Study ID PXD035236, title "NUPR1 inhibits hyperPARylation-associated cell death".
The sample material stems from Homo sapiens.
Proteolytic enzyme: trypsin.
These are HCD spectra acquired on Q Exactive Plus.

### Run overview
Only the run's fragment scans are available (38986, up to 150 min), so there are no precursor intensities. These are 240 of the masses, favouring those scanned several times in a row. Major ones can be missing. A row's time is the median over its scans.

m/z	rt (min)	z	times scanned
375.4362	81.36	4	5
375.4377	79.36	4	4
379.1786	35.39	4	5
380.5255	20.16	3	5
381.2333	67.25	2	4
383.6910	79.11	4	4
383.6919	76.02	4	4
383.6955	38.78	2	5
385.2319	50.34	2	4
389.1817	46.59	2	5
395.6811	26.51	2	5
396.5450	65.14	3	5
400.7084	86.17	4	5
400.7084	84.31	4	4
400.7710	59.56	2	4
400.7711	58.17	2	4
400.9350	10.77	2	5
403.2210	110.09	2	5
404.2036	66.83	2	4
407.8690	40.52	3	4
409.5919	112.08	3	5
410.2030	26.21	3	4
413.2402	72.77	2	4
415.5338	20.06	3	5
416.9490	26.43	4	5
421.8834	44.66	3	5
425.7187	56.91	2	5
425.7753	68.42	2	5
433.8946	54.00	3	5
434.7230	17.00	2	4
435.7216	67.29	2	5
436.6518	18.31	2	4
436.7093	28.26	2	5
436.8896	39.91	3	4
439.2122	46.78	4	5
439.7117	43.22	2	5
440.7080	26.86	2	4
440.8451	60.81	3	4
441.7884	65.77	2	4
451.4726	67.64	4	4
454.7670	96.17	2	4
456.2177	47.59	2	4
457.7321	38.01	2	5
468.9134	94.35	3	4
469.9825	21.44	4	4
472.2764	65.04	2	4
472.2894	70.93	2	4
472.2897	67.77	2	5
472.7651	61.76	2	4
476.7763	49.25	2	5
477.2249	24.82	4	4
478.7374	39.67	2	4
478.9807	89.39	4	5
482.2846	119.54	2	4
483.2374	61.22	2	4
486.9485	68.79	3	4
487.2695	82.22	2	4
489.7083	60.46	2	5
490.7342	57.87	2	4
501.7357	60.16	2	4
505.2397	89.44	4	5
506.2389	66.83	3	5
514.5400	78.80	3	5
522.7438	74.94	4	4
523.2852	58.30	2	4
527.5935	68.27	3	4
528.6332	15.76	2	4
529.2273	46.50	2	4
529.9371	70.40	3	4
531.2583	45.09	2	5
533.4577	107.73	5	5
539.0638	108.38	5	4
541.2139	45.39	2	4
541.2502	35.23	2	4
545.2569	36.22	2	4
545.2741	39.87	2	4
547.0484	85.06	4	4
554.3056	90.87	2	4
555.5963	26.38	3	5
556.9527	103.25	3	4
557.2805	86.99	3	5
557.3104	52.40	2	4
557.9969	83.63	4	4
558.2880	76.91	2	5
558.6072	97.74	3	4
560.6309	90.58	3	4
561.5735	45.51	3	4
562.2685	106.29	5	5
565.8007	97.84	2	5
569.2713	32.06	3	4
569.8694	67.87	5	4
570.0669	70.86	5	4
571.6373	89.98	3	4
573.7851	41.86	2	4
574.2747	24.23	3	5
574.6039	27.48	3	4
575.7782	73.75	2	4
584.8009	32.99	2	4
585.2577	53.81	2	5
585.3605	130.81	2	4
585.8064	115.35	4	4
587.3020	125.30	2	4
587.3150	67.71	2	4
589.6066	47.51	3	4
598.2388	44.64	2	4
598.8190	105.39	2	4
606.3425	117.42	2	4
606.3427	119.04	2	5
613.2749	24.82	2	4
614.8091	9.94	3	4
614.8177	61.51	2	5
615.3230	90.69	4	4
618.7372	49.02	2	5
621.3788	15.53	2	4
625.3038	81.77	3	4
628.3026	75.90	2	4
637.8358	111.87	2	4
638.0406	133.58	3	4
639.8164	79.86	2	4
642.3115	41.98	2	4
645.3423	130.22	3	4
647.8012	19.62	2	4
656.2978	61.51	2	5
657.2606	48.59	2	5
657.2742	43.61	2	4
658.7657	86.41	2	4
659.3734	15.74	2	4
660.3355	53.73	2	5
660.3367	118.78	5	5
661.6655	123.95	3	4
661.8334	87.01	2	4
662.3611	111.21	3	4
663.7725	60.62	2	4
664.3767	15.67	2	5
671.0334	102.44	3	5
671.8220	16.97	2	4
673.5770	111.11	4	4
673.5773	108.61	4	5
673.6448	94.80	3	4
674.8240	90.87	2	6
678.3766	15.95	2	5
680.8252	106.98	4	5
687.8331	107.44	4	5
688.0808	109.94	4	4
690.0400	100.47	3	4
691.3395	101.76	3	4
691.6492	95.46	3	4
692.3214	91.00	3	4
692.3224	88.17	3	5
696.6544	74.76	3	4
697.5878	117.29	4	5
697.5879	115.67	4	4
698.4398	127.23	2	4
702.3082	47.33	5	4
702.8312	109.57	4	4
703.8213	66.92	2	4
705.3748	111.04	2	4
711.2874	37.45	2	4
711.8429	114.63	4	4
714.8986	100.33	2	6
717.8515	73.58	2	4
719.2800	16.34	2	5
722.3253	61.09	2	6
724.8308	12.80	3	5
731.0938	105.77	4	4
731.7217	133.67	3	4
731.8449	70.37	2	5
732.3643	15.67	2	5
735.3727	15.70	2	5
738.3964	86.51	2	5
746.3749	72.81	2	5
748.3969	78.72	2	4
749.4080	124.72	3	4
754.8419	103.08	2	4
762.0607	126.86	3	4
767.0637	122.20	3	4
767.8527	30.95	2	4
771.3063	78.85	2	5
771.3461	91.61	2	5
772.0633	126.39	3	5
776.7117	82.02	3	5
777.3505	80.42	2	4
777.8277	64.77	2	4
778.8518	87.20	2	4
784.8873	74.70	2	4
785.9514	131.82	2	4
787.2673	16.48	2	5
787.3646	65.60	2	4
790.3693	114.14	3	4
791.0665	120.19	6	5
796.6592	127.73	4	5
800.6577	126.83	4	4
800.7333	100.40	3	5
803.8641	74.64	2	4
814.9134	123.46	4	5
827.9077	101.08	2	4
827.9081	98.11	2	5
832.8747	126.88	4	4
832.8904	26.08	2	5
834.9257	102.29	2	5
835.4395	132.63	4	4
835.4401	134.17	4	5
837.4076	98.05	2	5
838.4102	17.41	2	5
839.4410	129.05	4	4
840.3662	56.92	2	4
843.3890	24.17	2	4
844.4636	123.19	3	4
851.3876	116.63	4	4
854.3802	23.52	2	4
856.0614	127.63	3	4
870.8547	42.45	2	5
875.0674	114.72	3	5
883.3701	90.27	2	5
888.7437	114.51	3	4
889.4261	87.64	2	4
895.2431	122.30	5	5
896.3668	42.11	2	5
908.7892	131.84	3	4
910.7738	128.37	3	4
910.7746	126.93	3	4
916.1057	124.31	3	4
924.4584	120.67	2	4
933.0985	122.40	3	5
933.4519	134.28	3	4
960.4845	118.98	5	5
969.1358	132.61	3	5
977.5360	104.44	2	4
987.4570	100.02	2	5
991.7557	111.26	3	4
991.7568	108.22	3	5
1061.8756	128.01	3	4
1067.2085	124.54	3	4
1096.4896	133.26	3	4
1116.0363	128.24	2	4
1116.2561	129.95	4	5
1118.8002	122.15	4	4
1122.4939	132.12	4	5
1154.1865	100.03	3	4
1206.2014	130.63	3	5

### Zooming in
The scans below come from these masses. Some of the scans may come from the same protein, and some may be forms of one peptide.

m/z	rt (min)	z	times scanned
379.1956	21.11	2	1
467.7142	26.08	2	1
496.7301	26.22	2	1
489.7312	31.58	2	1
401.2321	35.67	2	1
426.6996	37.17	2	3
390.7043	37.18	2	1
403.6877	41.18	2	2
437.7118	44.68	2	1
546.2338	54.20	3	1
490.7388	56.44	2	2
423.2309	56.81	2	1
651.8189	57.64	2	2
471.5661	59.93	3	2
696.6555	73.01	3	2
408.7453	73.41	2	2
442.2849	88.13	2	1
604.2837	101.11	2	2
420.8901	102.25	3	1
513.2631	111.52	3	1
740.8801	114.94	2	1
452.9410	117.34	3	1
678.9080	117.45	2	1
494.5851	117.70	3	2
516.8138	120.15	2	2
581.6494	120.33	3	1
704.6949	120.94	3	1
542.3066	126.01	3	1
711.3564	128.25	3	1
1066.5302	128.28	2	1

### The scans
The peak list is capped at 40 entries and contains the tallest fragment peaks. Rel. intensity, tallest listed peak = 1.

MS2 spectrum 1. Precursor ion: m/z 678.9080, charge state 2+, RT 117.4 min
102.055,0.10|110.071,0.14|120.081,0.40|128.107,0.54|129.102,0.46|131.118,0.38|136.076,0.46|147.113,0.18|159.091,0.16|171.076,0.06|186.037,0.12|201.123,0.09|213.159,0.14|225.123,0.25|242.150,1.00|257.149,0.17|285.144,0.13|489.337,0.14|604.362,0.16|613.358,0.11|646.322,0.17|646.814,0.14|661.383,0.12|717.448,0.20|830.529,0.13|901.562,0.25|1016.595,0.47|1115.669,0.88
Best candidate: LQVDALIDTIKK (prob. 99%)
Protein: Unconventional myosin-XVIIIa (MYO18A, Q92614)
Labelled peaks: y1-H2O = 129.102, y1 = 147.113, b2-NH3 = 225.123, b2 = 242.150, y4 = 489.337, y5 = 604.362, y11-H2O++ = 613.358, y6 = 717.448, y7 = 830.529, y8 = 901.562, y9 = 1016.595, y10 = 1115.669

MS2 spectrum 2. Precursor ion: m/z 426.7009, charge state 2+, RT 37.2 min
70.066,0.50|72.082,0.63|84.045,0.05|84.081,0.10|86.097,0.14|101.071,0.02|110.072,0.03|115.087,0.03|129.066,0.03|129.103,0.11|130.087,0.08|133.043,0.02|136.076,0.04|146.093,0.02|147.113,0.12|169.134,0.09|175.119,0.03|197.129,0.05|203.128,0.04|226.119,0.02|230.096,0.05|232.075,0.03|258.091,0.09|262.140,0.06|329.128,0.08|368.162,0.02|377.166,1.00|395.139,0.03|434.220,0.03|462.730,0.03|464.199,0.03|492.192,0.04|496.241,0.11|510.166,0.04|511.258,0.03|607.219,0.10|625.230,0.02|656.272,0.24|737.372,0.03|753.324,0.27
Best candidate: VPC(cam)AYDK (prob. 99%)
Protein: Crk-like protein (CRKL, P46109)
Labelled peaks: imm. P = 70.066, imm. V = 72.082, imm. K-NH3 = 84.081, y1-H2O = 129.103, y1-NH3 = 130.087, imm. C(cam) = 133.043, imm. Y = 136.076, y1 = 147.113, a2 = 169.134, b2 = 197.129, internal PC(cam)-CO = 230.096, internal C(cam)A = 232.075, internal PC(cam) = 258.091, y2 = 262.140, internal PC(cam)A = 329.128, y6-H2O++ = 368.162, y6++ = 377.166, internal C(cam)AY = 395.139, internal PC(cam)AY = 492.192, y4 = 496.241, internal C(cam)AYD = 510.166, internal PC(cam)AYD = 607.219, y5 = 656.272, y6 = 753.324

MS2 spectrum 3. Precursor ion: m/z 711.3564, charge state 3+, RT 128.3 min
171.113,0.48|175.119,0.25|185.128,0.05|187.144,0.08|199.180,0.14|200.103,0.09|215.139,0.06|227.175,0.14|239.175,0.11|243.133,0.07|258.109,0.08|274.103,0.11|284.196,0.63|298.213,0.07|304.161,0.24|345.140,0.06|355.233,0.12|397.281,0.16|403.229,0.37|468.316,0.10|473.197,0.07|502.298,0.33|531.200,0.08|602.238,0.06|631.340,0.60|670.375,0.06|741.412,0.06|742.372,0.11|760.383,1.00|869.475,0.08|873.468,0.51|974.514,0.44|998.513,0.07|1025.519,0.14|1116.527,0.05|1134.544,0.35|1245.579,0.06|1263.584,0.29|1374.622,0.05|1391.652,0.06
Best candidate: AVLLASDAQEC(cam)TLEEVVER (prob. 99%)
Protein: Inverted formin-2 (INF2, Q27J81)
Labelled peaks: b2 = 171.113, y1 = 175.119, internal LA = 185.128, internal TL-CO = 187.144, internal LL-CO = 199.180, internal AQ = 200.103, internal TL = 215.139, internal LL = 227.175, internal LE = 243.133, internal QE = 258.109, internal ASD = 274.103, b3 = 284.196, internal LLA = 298.213, y2 = 304.161, internal ASDA = 345.140, b4 = 397.281, y3 = 403.229, b5 = 468.316, y4 = 502.298, y5 = 631.340, b7 = 670.375, b8 = 741.412, y6-H2O = 742.372, y6 = 760.383, b9 = 869.475, y7 = 873.468, y8 = 974.514, b10 = 998.513, y9-H2O = 1116.527, y9 = 1134.544, y10-H2O = 1245.579, y10 = 1263.584, y11-NH3 = 1374.622, y11 = 1391.652

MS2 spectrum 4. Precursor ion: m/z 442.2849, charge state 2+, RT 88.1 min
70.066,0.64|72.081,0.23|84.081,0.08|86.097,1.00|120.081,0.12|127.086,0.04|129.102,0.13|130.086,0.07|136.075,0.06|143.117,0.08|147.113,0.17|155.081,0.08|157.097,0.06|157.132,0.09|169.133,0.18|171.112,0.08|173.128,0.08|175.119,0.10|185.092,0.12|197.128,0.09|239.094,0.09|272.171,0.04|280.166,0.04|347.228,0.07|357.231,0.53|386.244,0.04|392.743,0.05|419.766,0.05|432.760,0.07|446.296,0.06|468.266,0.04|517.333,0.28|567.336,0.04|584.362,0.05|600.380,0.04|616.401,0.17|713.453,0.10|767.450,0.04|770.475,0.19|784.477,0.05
Best candidate: LGPVAVSIK (prob. 99%)
Protein: Signal-induced proliferation-associated 1-like protein 3 (SIPA1L3, O60292)
Labelled peaks: imm. P = 70.066, imm. V = 72.081, imm. K-NH3 = 84.081, imm. L/I = 86.097, internal GP-CO = 127.086, y1-H2O = 129.102, y1-NH3 = 130.086, a2 = 143.117, y1 = 147.113, internal GP = 155.081, internal PV-CO = 169.133, b2 = 171.112, internal PV = 197.128, y3 = 347.228, y7++ = 357.231, y4 = 446.296, y5 = 517.333, y6 = 616.401, y7 = 713.453, y8 = 770.475

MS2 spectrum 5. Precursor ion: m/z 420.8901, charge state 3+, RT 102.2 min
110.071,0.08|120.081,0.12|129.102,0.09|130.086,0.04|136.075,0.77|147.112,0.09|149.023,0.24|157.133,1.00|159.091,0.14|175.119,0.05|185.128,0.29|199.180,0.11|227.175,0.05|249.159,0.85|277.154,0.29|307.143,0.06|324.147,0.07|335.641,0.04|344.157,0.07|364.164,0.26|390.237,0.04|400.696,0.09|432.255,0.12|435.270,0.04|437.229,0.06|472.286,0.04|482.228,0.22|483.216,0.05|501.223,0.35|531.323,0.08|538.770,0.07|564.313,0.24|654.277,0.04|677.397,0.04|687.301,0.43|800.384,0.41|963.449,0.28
Best candidate: ALIYLWHGC(cam)K (prob. 99%)
Protein: Supervillin (SVIL, O95425)
Labelled peaks: imm. H = 110.071, y1-H2O = 129.102, y1-NH3 = 130.086, imm. Y = 136.075, y1 = 147.112, a2 = 157.133, imm. W = 159.091, b2 = 185.128, internal LI-CO = 199.180, internal LI = 227.175, internal IY-CO = 249.159, internal IY = 277.154, y2 = 307.143, internal WH = 324.147, y5-NH3++ = 335.641, y5++ = 344.157, y3 = 364.164, internal LIY = 390.237, y6++ = 400.696, internal LWH = 437.229, y7++ = 482.228, y4-H2O = 483.216, y4 = 501.223, y8++ = 538.770, y5 = 687.301, y6 = 800.384, y7 = 963.449

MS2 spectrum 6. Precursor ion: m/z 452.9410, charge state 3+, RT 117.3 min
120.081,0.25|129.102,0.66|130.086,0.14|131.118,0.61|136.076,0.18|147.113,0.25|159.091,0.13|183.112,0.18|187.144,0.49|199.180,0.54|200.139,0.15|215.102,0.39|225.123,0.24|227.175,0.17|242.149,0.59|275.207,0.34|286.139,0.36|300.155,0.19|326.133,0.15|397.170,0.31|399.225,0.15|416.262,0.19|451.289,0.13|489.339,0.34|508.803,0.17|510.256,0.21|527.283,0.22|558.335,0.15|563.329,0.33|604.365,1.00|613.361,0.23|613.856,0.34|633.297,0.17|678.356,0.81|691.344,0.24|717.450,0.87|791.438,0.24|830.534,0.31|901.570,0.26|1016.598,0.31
The same neutral mass as scan 1, in a different charge state and at about the same time. Recurring here: that scan's b2, y1, y4, y5, y6, y7, y8 and y9.
Best candidate: LQVDALIDTIKK (prob. 99%)
Protein: Unconventional myosin-XVIIIa (MYO18A, Q92614)
Labelled peaks: y1-H2O = 129.102, y1-NH3 = 130.086, y1 = 147.113, internal LI-CO = 199.180, internal VD = 215.102, b2-NH3 = 225.123, internal LI = 227.175, b2 = 242.149, y2 = 275.207, internal VDA = 286.139, internal DAL = 300.155, internal VDAL = 399.225, y8++ = 451.289, y4 = 489.339, y9++ = 508.803, b5-NH3 = 510.256, b5 = 527.283, y10++ = 558.335, y5 = 604.365, y11-H2O++ = 613.361, y11-NH3++ = 613.856, y6 = 717.450, y7 = 830.534, y8 = 901.570, y9 = 1016.598

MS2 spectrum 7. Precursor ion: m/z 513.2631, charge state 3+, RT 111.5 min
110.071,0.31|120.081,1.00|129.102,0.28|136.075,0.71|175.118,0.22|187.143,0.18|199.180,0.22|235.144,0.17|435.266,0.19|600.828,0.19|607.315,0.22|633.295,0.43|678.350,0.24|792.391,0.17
Best candidate: ARFEELNAD(cam)LFR (prob. 90%)
Protein: Heat shock cognate 71 kDa protein (HSPA8, P11142) (or a close relative)
Labelled peaks: imm. F = 120.081, y1 = 175.118, y3 = 435.266, y4 = 607.315, b5 = 633.295, y5 = 678.350, y6 = 792.391

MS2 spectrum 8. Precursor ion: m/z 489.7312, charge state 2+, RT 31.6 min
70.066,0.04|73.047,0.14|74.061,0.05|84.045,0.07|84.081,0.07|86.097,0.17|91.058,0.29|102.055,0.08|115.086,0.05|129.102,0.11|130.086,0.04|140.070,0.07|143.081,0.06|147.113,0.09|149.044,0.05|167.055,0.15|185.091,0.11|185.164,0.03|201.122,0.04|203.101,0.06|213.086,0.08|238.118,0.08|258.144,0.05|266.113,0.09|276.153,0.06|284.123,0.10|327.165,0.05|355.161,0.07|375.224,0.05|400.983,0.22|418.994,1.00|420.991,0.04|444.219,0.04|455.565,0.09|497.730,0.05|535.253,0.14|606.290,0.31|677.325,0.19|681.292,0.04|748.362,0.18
Best candidate: ETAAAC(cam)VEK (prob. 99%)
Protein: Translin (TSN, Q15631)
Labelled peaks: imm. T = 74.061, imm. E-H2O = 84.045, imm. K-NH3 = 84.081, a1 = 102.055, y1-H2O = 129.102, y1-NH3 = 130.086, y1 = 147.113, a2 = 203.101, b2-H2O = 213.086, y2-H2O = 258.144, y2 = 276.153, b3-H2O = 284.123, b4-H2O = 355.161, y3 = 375.224, y4 = 535.253, y5 = 606.290, y6 = 677.325, y7 = 748.362

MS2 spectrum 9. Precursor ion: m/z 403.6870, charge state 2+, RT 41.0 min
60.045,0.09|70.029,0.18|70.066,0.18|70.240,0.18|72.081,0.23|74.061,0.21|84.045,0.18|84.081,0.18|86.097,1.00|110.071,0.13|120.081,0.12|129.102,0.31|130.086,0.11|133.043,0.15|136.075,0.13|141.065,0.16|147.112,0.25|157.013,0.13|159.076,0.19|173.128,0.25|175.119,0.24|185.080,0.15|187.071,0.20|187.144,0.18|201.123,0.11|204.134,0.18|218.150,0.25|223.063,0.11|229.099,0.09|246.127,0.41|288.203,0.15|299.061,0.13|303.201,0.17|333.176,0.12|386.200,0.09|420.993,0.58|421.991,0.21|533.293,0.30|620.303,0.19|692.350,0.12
Best candidate: ADTWDAK (prob. 95%)
Protein: E3 ubiquitin-protein ligase TRIP12 (TRIP12, Q14669)
Labelled peaks: imm. T = 74.061, imm. K-NH3 = 84.081, y1-H2O = 129.102, y1-NH3 = 130.086, y1 = 147.112, a2 = 159.076, b2 = 187.071, y2-NH3 = 201.123, y2 = 218.150, y3 = 333.176, y5 = 620.303

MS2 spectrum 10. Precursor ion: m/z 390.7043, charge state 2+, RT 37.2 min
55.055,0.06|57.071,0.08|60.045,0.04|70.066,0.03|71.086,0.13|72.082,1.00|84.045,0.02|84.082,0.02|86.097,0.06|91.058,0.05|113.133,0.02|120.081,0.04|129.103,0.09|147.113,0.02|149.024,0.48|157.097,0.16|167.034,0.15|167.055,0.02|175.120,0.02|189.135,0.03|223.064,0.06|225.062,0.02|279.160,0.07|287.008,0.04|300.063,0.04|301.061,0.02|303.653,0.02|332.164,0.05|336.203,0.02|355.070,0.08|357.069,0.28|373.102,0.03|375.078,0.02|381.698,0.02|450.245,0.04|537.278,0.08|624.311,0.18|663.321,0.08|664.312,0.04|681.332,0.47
Best candidate: VGSSNFR(me) (prob. 85%)
Protein: Keratin, type II cytoskeletal 8 (KRT8, P05787) (or a close relative)
Labelled peaks: imm. S = 60.045, imm. V = 72.082, imm. F = 120.081, a2 = 129.103, b2 = 157.097, y1 = 189.135, y5-H2O++ = 303.653, y6-H2O++ = 332.164, y2 = 336.203, precursor-H2O++ = 381.698, y3 = 450.245, y4 = 537.278, y5 = 624.311, y6-H2O = 663.321, y6-NH3 = 664.312, y6 = 681.332

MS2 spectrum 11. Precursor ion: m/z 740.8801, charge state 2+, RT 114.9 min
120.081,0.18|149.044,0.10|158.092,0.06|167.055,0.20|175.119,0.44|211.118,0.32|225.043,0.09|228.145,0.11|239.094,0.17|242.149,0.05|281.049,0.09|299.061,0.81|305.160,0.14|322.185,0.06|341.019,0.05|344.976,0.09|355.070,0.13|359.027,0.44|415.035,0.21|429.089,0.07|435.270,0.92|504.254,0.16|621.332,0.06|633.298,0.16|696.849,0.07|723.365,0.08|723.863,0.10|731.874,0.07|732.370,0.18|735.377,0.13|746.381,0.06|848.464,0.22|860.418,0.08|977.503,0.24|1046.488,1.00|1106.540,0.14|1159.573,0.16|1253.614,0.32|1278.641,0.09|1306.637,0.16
Relative to scan 7, the neutral mass is about 57.02 Da lighter. Shared peaks include scan 7's b5, y1 and y3. Moved by the same mass: scan 7's y5 to 621.332, y6 to 735.377.
Best candidate: ARFEELNADLFR (prob. 99%)
Protein: Heat shock cognate 71 kDa protein (HSPA8, P11142) (or a close relative)
Labelled peaks: imm. F = 120.081, y1-NH3 = 158.092, y1 = 175.119, b2-NH3 = 211.118, b2 = 228.145, y2-NH3 = 305.160, y2 = 322.185, y3 = 435.270, b4 = 504.254, y5 = 621.332, b5 = 633.298, y11-NH3++ = 696.849, precursor-H2O++ = 731.874, precursor-NH3++ = 732.370, y6 = 735.377, b6 = 746.381, y7 = 848.464, b7 = 860.418, y8 = 977.503, b9 = 1046.488, y9 = 1106.540, b10 = 1159.573, y10 = 1253.614, a11 = 1278.641, b11 = 1306.637

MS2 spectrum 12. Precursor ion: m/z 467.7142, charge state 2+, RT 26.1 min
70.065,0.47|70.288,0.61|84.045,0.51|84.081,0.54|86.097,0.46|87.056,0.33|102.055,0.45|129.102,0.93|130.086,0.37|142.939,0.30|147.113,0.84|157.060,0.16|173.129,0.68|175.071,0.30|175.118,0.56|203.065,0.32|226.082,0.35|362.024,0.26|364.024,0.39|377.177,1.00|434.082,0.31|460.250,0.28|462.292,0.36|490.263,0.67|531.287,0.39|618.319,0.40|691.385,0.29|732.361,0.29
Best candidate: SDNQISDR (prob. 99%)
Protein: Cytospin-A (SPECC1L, Q69YQ0)
Labelled peaks: imm. Q-NH3 = 84.045, imm. L/I = 86.097, imm. N = 87.056, a2 = 175.071, y1 = 175.118, b2 = 203.065, y3 = 377.177, y4 = 490.263, y5 = 618.319, y6 = 732.361

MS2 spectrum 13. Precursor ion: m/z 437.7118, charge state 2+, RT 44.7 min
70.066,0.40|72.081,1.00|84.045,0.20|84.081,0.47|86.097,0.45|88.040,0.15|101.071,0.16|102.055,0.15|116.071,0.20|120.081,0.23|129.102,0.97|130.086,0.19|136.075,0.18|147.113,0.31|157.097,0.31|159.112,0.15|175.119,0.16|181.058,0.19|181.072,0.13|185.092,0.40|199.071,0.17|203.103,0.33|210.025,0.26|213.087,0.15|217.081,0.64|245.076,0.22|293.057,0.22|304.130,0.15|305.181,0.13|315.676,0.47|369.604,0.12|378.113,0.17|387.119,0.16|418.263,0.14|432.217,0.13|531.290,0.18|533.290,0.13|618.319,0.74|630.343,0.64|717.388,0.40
Best candidate: DEPDIASK (prob. 99%)
Protein: Protein ITPRID2 (ITPRID2, P28290)
Labelled peaks: imm. P = 70.066, imm. E-H2O = 84.045, imm. K-NH3 = 84.081, imm. L/I = 86.097, a1 = 88.040, imm. E = 102.055, y1-H2O = 129.102, y1-NH3 = 130.086, y1 = 147.113, a2 = 217.081, b2 = 245.076, y3 = 305.181, y6++ = 315.676, y4 = 418.263, y5 = 533.290, y6 = 630.343

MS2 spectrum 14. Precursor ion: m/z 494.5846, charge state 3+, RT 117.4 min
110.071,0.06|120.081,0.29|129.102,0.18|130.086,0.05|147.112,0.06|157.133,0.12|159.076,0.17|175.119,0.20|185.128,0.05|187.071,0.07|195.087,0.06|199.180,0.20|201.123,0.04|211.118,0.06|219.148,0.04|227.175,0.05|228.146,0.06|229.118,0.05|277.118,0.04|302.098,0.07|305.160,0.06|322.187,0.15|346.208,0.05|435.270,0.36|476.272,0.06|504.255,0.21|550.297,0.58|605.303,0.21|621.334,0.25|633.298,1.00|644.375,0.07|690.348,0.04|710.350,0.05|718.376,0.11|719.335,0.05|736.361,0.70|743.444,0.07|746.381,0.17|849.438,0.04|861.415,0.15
Against scan 11, the neutral mass is about 0.99 Da heavier. Shared peaks include scan 11's b2, b4, b5, b6, y1, y2, y3 and y5. Shifted by that mass: that scan's b7 to 861.415, y6 to 736.361, y7 to 849.438.
Best candidate: ARFEELN(deam)ADLFR (prob. 99%)
Protein: Heat shock cognate 71 kDa protein (HSPA8, P11142) (or a close relative)
Labelled peaks: imm. F = 120.081, internal N(deam)A-CO = 159.076, y1 = 175.119, internal N(deam)A = 187.071, internal LN(deam)-CO = 201.123, b2-NH3 = 211.118, b2 = 228.146, internal LN(deam) = 229.118, internal FE = 277.118, internal N(deam)AD = 302.098, y2-NH3 = 305.160, y2 = 322.187, y3 = 435.270, b4 = 504.255, y4 = 550.297, a5 = 605.303, y5 = 621.334, b5 = 633.298, y6-NH3 = 719.335, y6 = 736.361, b6 = 746.381, y7 = 849.438, b7 = 861.415

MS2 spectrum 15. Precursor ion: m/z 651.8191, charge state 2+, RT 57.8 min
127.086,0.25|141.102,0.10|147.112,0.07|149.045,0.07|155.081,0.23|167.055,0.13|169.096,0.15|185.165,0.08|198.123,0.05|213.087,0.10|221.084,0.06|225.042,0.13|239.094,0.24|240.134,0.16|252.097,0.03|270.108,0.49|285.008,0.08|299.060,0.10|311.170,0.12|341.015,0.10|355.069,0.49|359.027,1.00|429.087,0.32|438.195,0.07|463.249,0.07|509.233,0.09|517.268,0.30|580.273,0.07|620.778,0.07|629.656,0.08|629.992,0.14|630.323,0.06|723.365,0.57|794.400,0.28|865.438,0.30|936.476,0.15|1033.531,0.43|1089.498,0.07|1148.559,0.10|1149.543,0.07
Best candidate: GPDPAAAPYSTQK (prob. 99%)
Protein: Protein ITPRID2 (ITPRID2, P28290)
Labelled peaks: a2 = 127.086, internal PA-CO = 141.102, y1 = 147.112, b2 = 155.081, internal PA = 169.096, internal PD = 213.087, internal PAA = 240.134, b3-H2O = 252.097, b3 = 270.108, internal PAAA = 311.170, b5 = 438.195, y4 = 463.249, b6 = 509.233, y10++ = 517.268, b7 = 580.273, y6 = 723.365, y7 = 794.400, y8 = 865.438, y9 = 936.476, y10 = 1033.531, y11 = 1148.559

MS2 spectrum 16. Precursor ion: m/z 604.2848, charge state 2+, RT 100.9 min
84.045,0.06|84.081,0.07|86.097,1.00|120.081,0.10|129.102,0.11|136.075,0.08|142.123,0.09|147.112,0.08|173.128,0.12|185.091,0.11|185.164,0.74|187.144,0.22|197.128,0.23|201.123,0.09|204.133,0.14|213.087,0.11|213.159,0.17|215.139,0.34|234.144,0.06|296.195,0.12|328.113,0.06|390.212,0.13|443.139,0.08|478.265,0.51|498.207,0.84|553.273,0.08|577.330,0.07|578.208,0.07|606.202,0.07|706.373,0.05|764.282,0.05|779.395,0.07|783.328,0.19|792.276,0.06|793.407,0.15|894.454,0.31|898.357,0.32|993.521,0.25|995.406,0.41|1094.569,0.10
Best candidate: LVPDDDYWGK (prob. 99%)
Protein: Supervillin (SVIL, O95425)
Labelled peaks: imm. K-NH3 = 84.081, imm. L/I = 86.097, y1-H2O = 129.102, imm. Y = 136.075, y1 = 147.112, internal PD-CO = 185.091, a2 = 185.164, internal VP = 197.128, y2 = 204.133, internal PD = 213.087, b2 = 213.159, internal PDD = 328.113, y3 = 390.212, internal PDDD = 443.139, y8++ = 498.207, y4 = 553.273, internal PDDDY = 606.202, y6 = 783.328, internal PDDDYW = 792.276, y7 = 898.357, y8 = 995.406
Apparently also in the isolation window: ITVTSEVPFSK, 2+, precursor 604.33. Ions: b2 = 215.139, y2 = 234.144, y4 = 478.265, y5 = 577.330, y6 = 706.373, y7 = 793.407, y8 = 894.454, y9 = 993.521, y10 = 1094.569

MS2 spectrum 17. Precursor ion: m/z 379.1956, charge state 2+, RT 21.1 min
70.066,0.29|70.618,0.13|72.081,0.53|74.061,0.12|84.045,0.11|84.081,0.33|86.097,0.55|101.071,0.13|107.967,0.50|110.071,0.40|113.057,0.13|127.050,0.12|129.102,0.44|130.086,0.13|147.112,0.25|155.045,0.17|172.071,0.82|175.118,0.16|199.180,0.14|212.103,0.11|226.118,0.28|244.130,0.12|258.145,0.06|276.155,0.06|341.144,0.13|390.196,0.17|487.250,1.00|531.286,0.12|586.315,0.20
Best candidate: GNVPNEK (prob. 99%)
Protein: Protein ITPRID2 (ITPRID2, P28290)
Labelled peaks: imm. P = 70.066, imm. V = 72.081, imm. E-H2O = 84.045, imm. K-NH3 = 84.081, y1-H2O = 129.102, y1-NH3 = 130.086, y1 = 147.112, b2-NH3 = 155.045, b2 = 172.071, internal PN = 212.103, y4++ = 244.130, y2-H2O = 258.145, y2 = 276.155, internal PNE = 341.144, y3 = 390.196, y4 = 487.250, y5 = 586.315

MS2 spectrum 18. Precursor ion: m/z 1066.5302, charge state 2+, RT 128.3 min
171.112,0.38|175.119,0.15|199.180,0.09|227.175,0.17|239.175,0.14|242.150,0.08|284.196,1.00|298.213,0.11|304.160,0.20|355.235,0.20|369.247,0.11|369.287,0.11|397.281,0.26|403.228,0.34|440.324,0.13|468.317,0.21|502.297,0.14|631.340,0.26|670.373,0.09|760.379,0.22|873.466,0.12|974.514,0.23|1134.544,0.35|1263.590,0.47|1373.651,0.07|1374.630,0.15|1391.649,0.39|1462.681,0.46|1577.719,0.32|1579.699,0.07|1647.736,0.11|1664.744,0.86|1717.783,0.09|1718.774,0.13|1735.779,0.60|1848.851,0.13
Same neutral mass as scan 3, in a different charge state and at about the same time. The peaks in common include scan 3's y4, y5, y6, y7, y8, y9, y10 and y11.
Best candidate: AVLLASDAQEC(cam)TLEEVVER (prob. 99%)
Protein: Inverted formin-2 (INF2, Q27J81)
Labelled peaks: b2 = 171.112, y1 = 175.119, internal LL-CO = 199.180, internal LL = 227.175, b3 = 284.196, internal LLA = 298.213, y2 = 304.160, a4 = 369.287, b4 = 397.281, y3 = 403.228, a5 = 440.324, b5 = 468.317, y4 = 502.297, y5 = 631.340, b7 = 670.373, y6 = 760.379, y7 = 873.466, y8 = 974.514, y9 = 1134.544, y10 = 1263.590, y11-NH3 = 1374.630, y11 = 1391.649, y12 = 1462.681, y13 = 1577.719, y14 = 1664.744, y15 = 1735.779, y16 = 1848.851

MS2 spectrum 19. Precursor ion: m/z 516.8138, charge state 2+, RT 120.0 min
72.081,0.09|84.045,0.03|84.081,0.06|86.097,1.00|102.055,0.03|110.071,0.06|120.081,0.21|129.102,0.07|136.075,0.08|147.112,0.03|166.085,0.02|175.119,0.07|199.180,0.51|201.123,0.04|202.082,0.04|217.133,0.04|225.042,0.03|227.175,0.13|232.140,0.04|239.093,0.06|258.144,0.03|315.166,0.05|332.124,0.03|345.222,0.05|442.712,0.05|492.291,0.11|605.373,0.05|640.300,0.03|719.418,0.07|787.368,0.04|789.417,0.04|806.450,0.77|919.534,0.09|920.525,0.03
Best candidate: IISNLFLGR (prob. 99%)
Protein: Unconventional myosin-XVIIIa (MYO18A, Q92614)
Labelled peaks: imm. L/I = 86.097, imm. F = 120.081, y1 = 175.119, a2 = 199.180, internal IS = 201.123, internal SN = 202.082, b2 = 227.175, y2 = 232.140, internal ISN = 315.166, y3 = 345.222, y4 = 492.291, y5 = 605.373, y6 = 719.418, y7-NH3 = 789.417, y7 = 806.450, y8 = 919.534

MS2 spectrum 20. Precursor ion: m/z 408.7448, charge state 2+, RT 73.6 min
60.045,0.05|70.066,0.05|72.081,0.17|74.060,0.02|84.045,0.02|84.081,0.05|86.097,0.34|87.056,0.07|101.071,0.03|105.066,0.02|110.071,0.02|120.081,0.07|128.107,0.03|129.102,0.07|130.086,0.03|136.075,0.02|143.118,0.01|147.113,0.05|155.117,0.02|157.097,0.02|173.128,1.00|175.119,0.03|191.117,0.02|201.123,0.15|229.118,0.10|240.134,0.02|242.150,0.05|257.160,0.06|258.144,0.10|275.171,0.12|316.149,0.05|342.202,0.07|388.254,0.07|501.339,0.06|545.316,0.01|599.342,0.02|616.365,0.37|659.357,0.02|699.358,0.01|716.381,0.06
Best candidate: SIDLIQK (prob. 98%)
Protein: Choline-phosphate cytidylyltransferase A (PCYT1A, P49585) (or a close relative)
Labelled peaks: a1 = 60.045, imm. Q-NH3 = 84.045, imm. K-NH3 = 84.081, imm. L/I = 86.097, imm. Q = 101.071, y1-H2O = 129.102, y1-NH3 = 130.086, y1 = 147.113, a2 = 173.128, b2 = 201.123, internal ID = 229.118, internal IQ = 242.150, y2-H2O = 257.160, y2-NH3 = 258.144, y2 = 275.171, b3 = 316.149, internal IDL = 342.202, y3 = 388.254, y4 = 501.339, y5-NH3 = 599.342, y5 = 616.365

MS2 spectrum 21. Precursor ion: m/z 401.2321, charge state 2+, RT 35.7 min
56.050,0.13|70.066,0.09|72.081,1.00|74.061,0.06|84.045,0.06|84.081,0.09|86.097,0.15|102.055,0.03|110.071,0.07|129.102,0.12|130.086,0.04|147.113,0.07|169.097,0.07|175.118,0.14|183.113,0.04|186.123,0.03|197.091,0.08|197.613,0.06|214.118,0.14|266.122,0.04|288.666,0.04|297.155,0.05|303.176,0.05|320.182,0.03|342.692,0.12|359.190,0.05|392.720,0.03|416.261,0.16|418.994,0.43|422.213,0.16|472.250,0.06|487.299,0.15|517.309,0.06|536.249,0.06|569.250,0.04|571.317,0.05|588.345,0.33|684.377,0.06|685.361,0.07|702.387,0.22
Best candidate: VNTALQR (prob. 99%)
Protein: Protein ITPRID2 (ITPRID2, P28290)
Labelled peaks: imm. V = 72.081, imm. T = 74.061, imm. Q-NH3 = 84.045, imm. L/I = 86.097, y1 = 175.118, a2 = 186.123, b2-NH3 = 197.091, b2 = 214.118, b3-H2O = 297.155, y2 = 303.176, y6-H2O++ = 342.692, precursor-NH3++ = 392.720, y3 = 416.261, y4 = 487.299, y5-NH3 = 571.317, y5 = 588.345, y6-H2O = 684.377, y6-NH3 = 685.361, y6 = 702.387

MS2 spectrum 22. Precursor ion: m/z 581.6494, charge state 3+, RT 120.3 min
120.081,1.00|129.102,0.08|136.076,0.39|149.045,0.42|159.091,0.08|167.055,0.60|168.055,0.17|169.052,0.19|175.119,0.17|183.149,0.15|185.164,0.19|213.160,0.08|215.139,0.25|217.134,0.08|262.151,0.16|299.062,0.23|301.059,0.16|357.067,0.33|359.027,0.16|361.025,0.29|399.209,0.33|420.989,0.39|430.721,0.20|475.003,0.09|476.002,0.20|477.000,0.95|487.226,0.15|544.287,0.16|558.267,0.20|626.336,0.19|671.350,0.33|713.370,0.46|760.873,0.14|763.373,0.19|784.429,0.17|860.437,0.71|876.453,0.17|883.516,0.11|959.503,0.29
Best candidate: IPFNQALVFSNLHSR (prob. 99%)
Protein: Probable ATP-dependent RNA helicase DDX20 (DDX20, Q9UHI6)
Labelled peaks: imm. F = 120.081, y1 = 175.119, a2 = 183.149, internal LV-CO = 185.164, internal LV = 213.160, y2 = 262.151, y3 = 399.209, y7++ = 430.721, internal PFNQ = 487.226, internal PFNQA = 558.267, y5 = 626.336, b6 = 671.350, y6 = 713.370, b7 = 784.429, y7 = 860.437, y8 = 959.503

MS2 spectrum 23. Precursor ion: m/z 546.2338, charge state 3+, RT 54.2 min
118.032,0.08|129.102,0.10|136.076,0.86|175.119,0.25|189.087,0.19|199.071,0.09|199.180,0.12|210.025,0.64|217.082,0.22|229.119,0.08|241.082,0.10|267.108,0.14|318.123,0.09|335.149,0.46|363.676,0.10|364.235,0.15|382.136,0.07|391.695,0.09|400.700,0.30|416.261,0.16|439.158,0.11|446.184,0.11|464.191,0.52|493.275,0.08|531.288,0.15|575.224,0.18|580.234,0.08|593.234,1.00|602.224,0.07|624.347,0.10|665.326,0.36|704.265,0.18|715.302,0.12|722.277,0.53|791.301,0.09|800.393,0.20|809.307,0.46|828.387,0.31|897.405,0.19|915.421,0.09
Best candidate: IIHEDGYSEEEC(cam)R (prob. 99%)
Protein: Guanine nucleotide-binding protein G(i) subunit alpha-2 (GNAI2, P04899)
Labelled peaks: imm. Y = 136.076, y1 = 175.119, internal SE-CO = 189.087, internal SE-H2O = 199.071, a2 = 199.180, internal SE = 217.082, internal HE = 267.108, y2-NH3 = 318.123, y2 = 335.149, b3 = 364.235, internal HED = 382.136, internal HEDG = 439.158, y3-H2O = 446.184, y3 = 464.191, b4 = 493.275, y4-H2O = 575.224, y4 = 593.234, b6 = 665.326, y5-H2O = 704.265, y5 = 722.277, y6-H2O = 791.301, a7 = 800.393, y6 = 809.307, b7 = 828.387, b8-H2O = 897.405, b8 = 915.421

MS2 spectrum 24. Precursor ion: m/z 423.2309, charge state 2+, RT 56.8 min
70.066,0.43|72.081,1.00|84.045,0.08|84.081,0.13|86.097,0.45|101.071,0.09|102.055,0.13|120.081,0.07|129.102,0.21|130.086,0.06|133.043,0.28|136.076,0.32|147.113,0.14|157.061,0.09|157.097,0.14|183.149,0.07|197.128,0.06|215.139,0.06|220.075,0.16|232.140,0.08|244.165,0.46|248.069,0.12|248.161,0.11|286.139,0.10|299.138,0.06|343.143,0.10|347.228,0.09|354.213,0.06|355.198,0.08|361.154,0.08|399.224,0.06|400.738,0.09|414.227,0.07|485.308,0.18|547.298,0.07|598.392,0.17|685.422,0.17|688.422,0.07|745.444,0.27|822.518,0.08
Best candidate: C(cam)SLLQPK (prob. 99%)
Protein: Supervillin (SVIL, O95425)
Labelled peaks: imm. P = 70.066, imm. Q-NH3 = 84.045, imm. K-NH3 = 84.081, imm. L/I = 86.097, imm. Q = 101.071, y1-H2O = 129.102, y1-NH3 = 130.086, a1 = 133.043, y1 = 147.113, a2 = 220.075, y2 = 244.165, b2 = 248.069, b3-H2O = 343.143, y3-H2O = 354.213, y3-NH3 = 355.198, b3 = 361.154, precursor-H2O++ = 414.227, y4 = 485.308, y5 = 598.392, y6 = 685.422

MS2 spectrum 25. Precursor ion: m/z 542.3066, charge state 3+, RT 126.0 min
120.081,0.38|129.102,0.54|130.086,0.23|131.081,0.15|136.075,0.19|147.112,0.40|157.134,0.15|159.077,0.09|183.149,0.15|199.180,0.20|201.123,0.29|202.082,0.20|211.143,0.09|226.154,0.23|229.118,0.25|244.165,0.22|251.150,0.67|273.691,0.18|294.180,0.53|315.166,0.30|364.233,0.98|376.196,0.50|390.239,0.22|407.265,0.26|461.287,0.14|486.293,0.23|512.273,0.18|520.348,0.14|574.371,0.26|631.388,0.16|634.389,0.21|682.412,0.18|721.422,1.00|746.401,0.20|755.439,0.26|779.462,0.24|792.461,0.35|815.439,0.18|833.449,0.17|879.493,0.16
Best candidate: LHLPIGDSASNLLFK (prob. 99%)
Protein: CTP synthase 2 (CTPS2, Q9NRF8)
Labelled peaks: imm. F = 120.081, y1-H2O = 129.102, y1-NH3 = 130.086, internal SA-CO = 131.081, y1 = 147.112, internal SA = 159.077, internal LP-CO = 183.149, internal SN = 202.082, internal LP = 211.143, b2 = 251.150, y2 = 294.180, internal SNL = 315.166, b3 = 364.233, y3-NH3 = 390.239, y3 = 407.265, b4 = 461.287, y4 = 520.348, b5 = 574.371, b6 = 631.388, y5 = 634.389, y6 = 721.422, y7 = 792.461, b8-H2O = 815.439, b8 = 833.449, y8 = 879.493

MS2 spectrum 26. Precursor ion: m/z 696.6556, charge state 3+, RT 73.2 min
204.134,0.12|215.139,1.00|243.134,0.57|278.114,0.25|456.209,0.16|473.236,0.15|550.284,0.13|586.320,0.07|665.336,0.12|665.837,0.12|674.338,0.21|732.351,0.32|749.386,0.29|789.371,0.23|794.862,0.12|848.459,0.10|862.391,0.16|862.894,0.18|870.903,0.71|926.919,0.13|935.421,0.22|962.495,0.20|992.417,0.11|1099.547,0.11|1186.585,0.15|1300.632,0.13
Best candidate: EIEISQHTKYTC(cam)SFC(cam)GK (prob. 90%)
Protein: Putative ribosomal protein eL43-like (RPL37AP8, A6NKH3)
Labelled peaks: y2 = 204.134, a2 = 215.139, b2 = 243.134, b11++ = 665.837, b13++ = 789.371

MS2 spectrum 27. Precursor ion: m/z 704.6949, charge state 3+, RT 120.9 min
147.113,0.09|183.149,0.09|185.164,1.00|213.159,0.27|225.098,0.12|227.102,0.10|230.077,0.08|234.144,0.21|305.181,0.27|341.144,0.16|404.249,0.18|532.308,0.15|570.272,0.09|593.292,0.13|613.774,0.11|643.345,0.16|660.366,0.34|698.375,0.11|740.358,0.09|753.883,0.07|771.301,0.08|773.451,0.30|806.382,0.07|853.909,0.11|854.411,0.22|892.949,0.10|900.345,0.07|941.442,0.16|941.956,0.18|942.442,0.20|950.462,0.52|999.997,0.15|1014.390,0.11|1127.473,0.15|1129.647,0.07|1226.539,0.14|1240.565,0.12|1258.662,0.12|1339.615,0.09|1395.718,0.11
Best candidate: LVDNFQHEENLLQQVASK (prob. 99%)
Protein: E3 ubiquitin-protein ligase TRIP12 (TRIP12, Q14669)
Labelled peaks: y1 = 147.113, a2 = 185.164, b2 = 213.159, internal DN = 230.077, y2 = 234.144, y3 = 305.181, y4 = 404.249, y5 = 532.308, b10++ = 613.774, y6-NH3 = 643.345, y6 = 660.366, y13-NH3++ = 753.883, y7 = 773.451, b7 = 854.411, y15++ = 892.949, y16-NH3++ = 941.956, y16++ = 950.462, y17++ = 999.997, b10 = 1226.539, y11 = 1258.662, b11 = 1339.615, y12 = 1395.718

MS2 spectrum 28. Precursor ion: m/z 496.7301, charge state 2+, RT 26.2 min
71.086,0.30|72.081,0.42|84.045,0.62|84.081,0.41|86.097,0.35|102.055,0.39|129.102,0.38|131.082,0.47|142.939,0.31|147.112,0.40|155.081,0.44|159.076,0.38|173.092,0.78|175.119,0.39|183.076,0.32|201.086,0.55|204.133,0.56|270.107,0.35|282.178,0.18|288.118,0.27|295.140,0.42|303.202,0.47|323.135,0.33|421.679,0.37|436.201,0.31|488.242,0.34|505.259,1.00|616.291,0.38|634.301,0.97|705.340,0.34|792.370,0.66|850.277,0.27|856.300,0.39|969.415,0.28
Best candidate: EASAESDVGK (prob. 99%)
Protein: Protein ITPRID2 (ITPRID2, P28290)
Labelled peaks: imm. V = 72.081, imm. E-H2O = 84.045, imm. K-NH3 = 84.081, a1 = 102.055, y1-H2O = 129.102, internal AS-CO = 131.082, y1 = 147.112, internal AS = 159.076, a2 = 173.092, b2-H2O = 183.076, b2 = 201.086, y2 = 204.133, b3-H2O = 270.107, b3 = 288.118, y3 = 303.202, y5 = 505.259, y6-H2O = 616.291, y6 = 634.301, y7 = 705.340, y8 = 792.370

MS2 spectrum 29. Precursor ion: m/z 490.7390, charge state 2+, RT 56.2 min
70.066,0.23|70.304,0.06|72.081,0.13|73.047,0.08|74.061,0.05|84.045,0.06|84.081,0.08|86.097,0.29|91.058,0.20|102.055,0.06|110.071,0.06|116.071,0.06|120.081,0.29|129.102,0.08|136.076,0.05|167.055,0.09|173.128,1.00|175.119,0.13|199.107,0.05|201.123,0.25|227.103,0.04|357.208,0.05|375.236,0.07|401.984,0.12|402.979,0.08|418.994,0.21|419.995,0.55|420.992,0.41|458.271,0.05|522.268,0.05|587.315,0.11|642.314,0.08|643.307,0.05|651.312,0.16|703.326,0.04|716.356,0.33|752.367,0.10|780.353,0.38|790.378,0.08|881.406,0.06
Best candidate: SLEEM(ox)SLR (prob. 99%)
Protein: Unconventional myosin-XVIIIa (MYO18A, Q92614)
Labelled peaks: imm. E-H2O = 84.045, imm. L/I = 86.097, imm. E = 102.055, a2 = 173.128, y1 = 175.119, b2 = 201.123, y3 = 375.236, y4-CH4SO = 458.271, y4 = 522.268, y5-CH4SO = 587.315, y5 = 651.312, y6-CH4SO = 716.356, y6 = 780.353

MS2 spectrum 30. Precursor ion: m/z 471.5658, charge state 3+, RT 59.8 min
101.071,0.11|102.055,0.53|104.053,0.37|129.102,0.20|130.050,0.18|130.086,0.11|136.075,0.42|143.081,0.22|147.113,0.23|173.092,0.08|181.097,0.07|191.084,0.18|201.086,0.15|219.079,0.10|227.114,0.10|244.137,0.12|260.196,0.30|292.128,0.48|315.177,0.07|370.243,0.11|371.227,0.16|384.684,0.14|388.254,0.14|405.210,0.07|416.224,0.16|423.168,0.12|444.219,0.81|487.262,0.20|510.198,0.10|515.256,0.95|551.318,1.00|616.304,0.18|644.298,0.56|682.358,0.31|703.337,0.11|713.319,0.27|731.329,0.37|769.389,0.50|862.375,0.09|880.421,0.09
Best candidate: SRAEAESMYQIK (prob. 99%)
Protein: Keratin, type II cytoskeletal 8 (KRT8, P05787) (or a close relative)
Labelled peaks: imm. Q = 101.071, imm. E = 102.055, imm. M = 104.053, y1-H2O = 129.102, y1-NH3 = 130.086, imm. Y = 136.075, y1 = 147.113, internal AE-CO = 173.092, internal SM-CO = 191.084, internal AE = 201.086, internal SM = 219.079, b2-NH3 = 227.114, b2 = 244.137, y2 = 260.196, internal YQ = 292.128, b3 = 315.177, y3-H2O = 370.243, y3-NH3 = 371.227, y3 = 388.254, internal YQI = 405.210, a4 = 416.224, internal MYQ = 423.168, b4 = 444.219, a5 = 487.262, internal SMYQ = 510.198, b5 = 515.256, y4 = 551.318, a6 = 616.304, b6 = 644.298, y5 = 682.358, a7 = 703.337, b7-H2O = 713.319, b7 = 731.329, y6 = 769.389, b8 = 862.375, y7-H2O = 880.421

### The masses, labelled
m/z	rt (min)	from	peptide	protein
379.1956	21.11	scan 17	GNVPNEK	ITPRID2
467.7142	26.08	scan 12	SDNQISDR	SPECC1L
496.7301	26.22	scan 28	EASAESDVGK	ITPRID2
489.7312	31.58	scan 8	ETAAAC(cam)VEK	TSN
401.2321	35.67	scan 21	VNTALQR	ITPRID2
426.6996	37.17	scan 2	VPC(cam)AYDK	CRKL
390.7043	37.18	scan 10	VGSSNFR(me)	KRT8 (or a close relative)
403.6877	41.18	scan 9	ADTWDAK	TRIP12
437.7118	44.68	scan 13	DEPDIASK	ITPRID2
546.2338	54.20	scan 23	IIHEDGYSEEEC(cam)R	GNAI2
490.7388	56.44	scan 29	SLEEM(ox)SLR	MYO18A
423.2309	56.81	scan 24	C(cam)SLLQPK	SVIL
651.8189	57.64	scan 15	GPDPAAAPYSTQK	ITPRID2
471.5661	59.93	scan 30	SRAEAESMYQIK	KRT8 (or a close relative)
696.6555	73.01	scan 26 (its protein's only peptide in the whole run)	EIEISQHTKYTC(cam)SFC(cam)GK	RPL37AP8 (rests on one peptide)
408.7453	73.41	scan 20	SIDLIQK	PCYT1A (or a close relative)
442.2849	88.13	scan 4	LGPVAVSIK	SIPA1L3
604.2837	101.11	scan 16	LVPDDDYWGK	SVIL
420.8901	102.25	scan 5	ALIYLWHGC(cam)K	SVIL
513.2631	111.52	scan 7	ARFEELNAD(cam)LFR	HSPA8 (or a close relative)
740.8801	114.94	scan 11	ARFEELNADLFR	HSPA8 (or a close relative)
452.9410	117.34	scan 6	LQVDALIDTIKK	MYO18A
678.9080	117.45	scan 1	LQVDALIDTIKK	MYO18A
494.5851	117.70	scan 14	ARFEELN(deam)ADLFR	HSPA8 (or a close relative)
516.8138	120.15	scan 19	IISNLFLGR	MYO18A
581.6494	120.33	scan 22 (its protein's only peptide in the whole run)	IPFNQALVFSNLHSR	DDX20 (rests on one peptide)
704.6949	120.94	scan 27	LVDNFQHEENLLQQVASK	TRIP12
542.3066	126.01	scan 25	LHLPIGDSASNLLFK	CTPS2
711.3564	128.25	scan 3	AVLLASDAQEC(cam)TLEEVVER	INF2
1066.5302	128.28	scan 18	AVLLASDAQEC(cam)TLEEVVER	INF2

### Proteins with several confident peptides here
- Scans 1, 6, 19 and 29: 3 peptides of Unconventional myosin-XVIIIa (MYO18A, Q92614). These scans cover residues 35-42, 969-977 and 1027-1038 of its 2054 residues.
- Scans 5, 16 and 24: 3 peptides of Supervillin (SVIL, O95425). These scans cover residues 1573-1582, 1586-1592 and 1920-1929 of its 2214 residues.
- Scans 9 and 27: 2 peptides of E3 ubiquitin-protein ligase TRIP12 (TRIP12, Q14669). These scans cover residues 629-646 and 1871-1877 of its 1992 residues.
- Scans 10 and 30: 2 peptides of Keratin, type II cytoskeletal 8 (KRT8, P05787). These scans cover residues 41-47 and 274-285 of its 483 residues.
- Scans 13, 15, 17, 21 and 28: 5 peptides of Protein ITPRID2 (ITPRID2, P28290). These scans cover residues 71-77, 192-199, 639-648, 691-697 and 935-947 of its 1259 residues.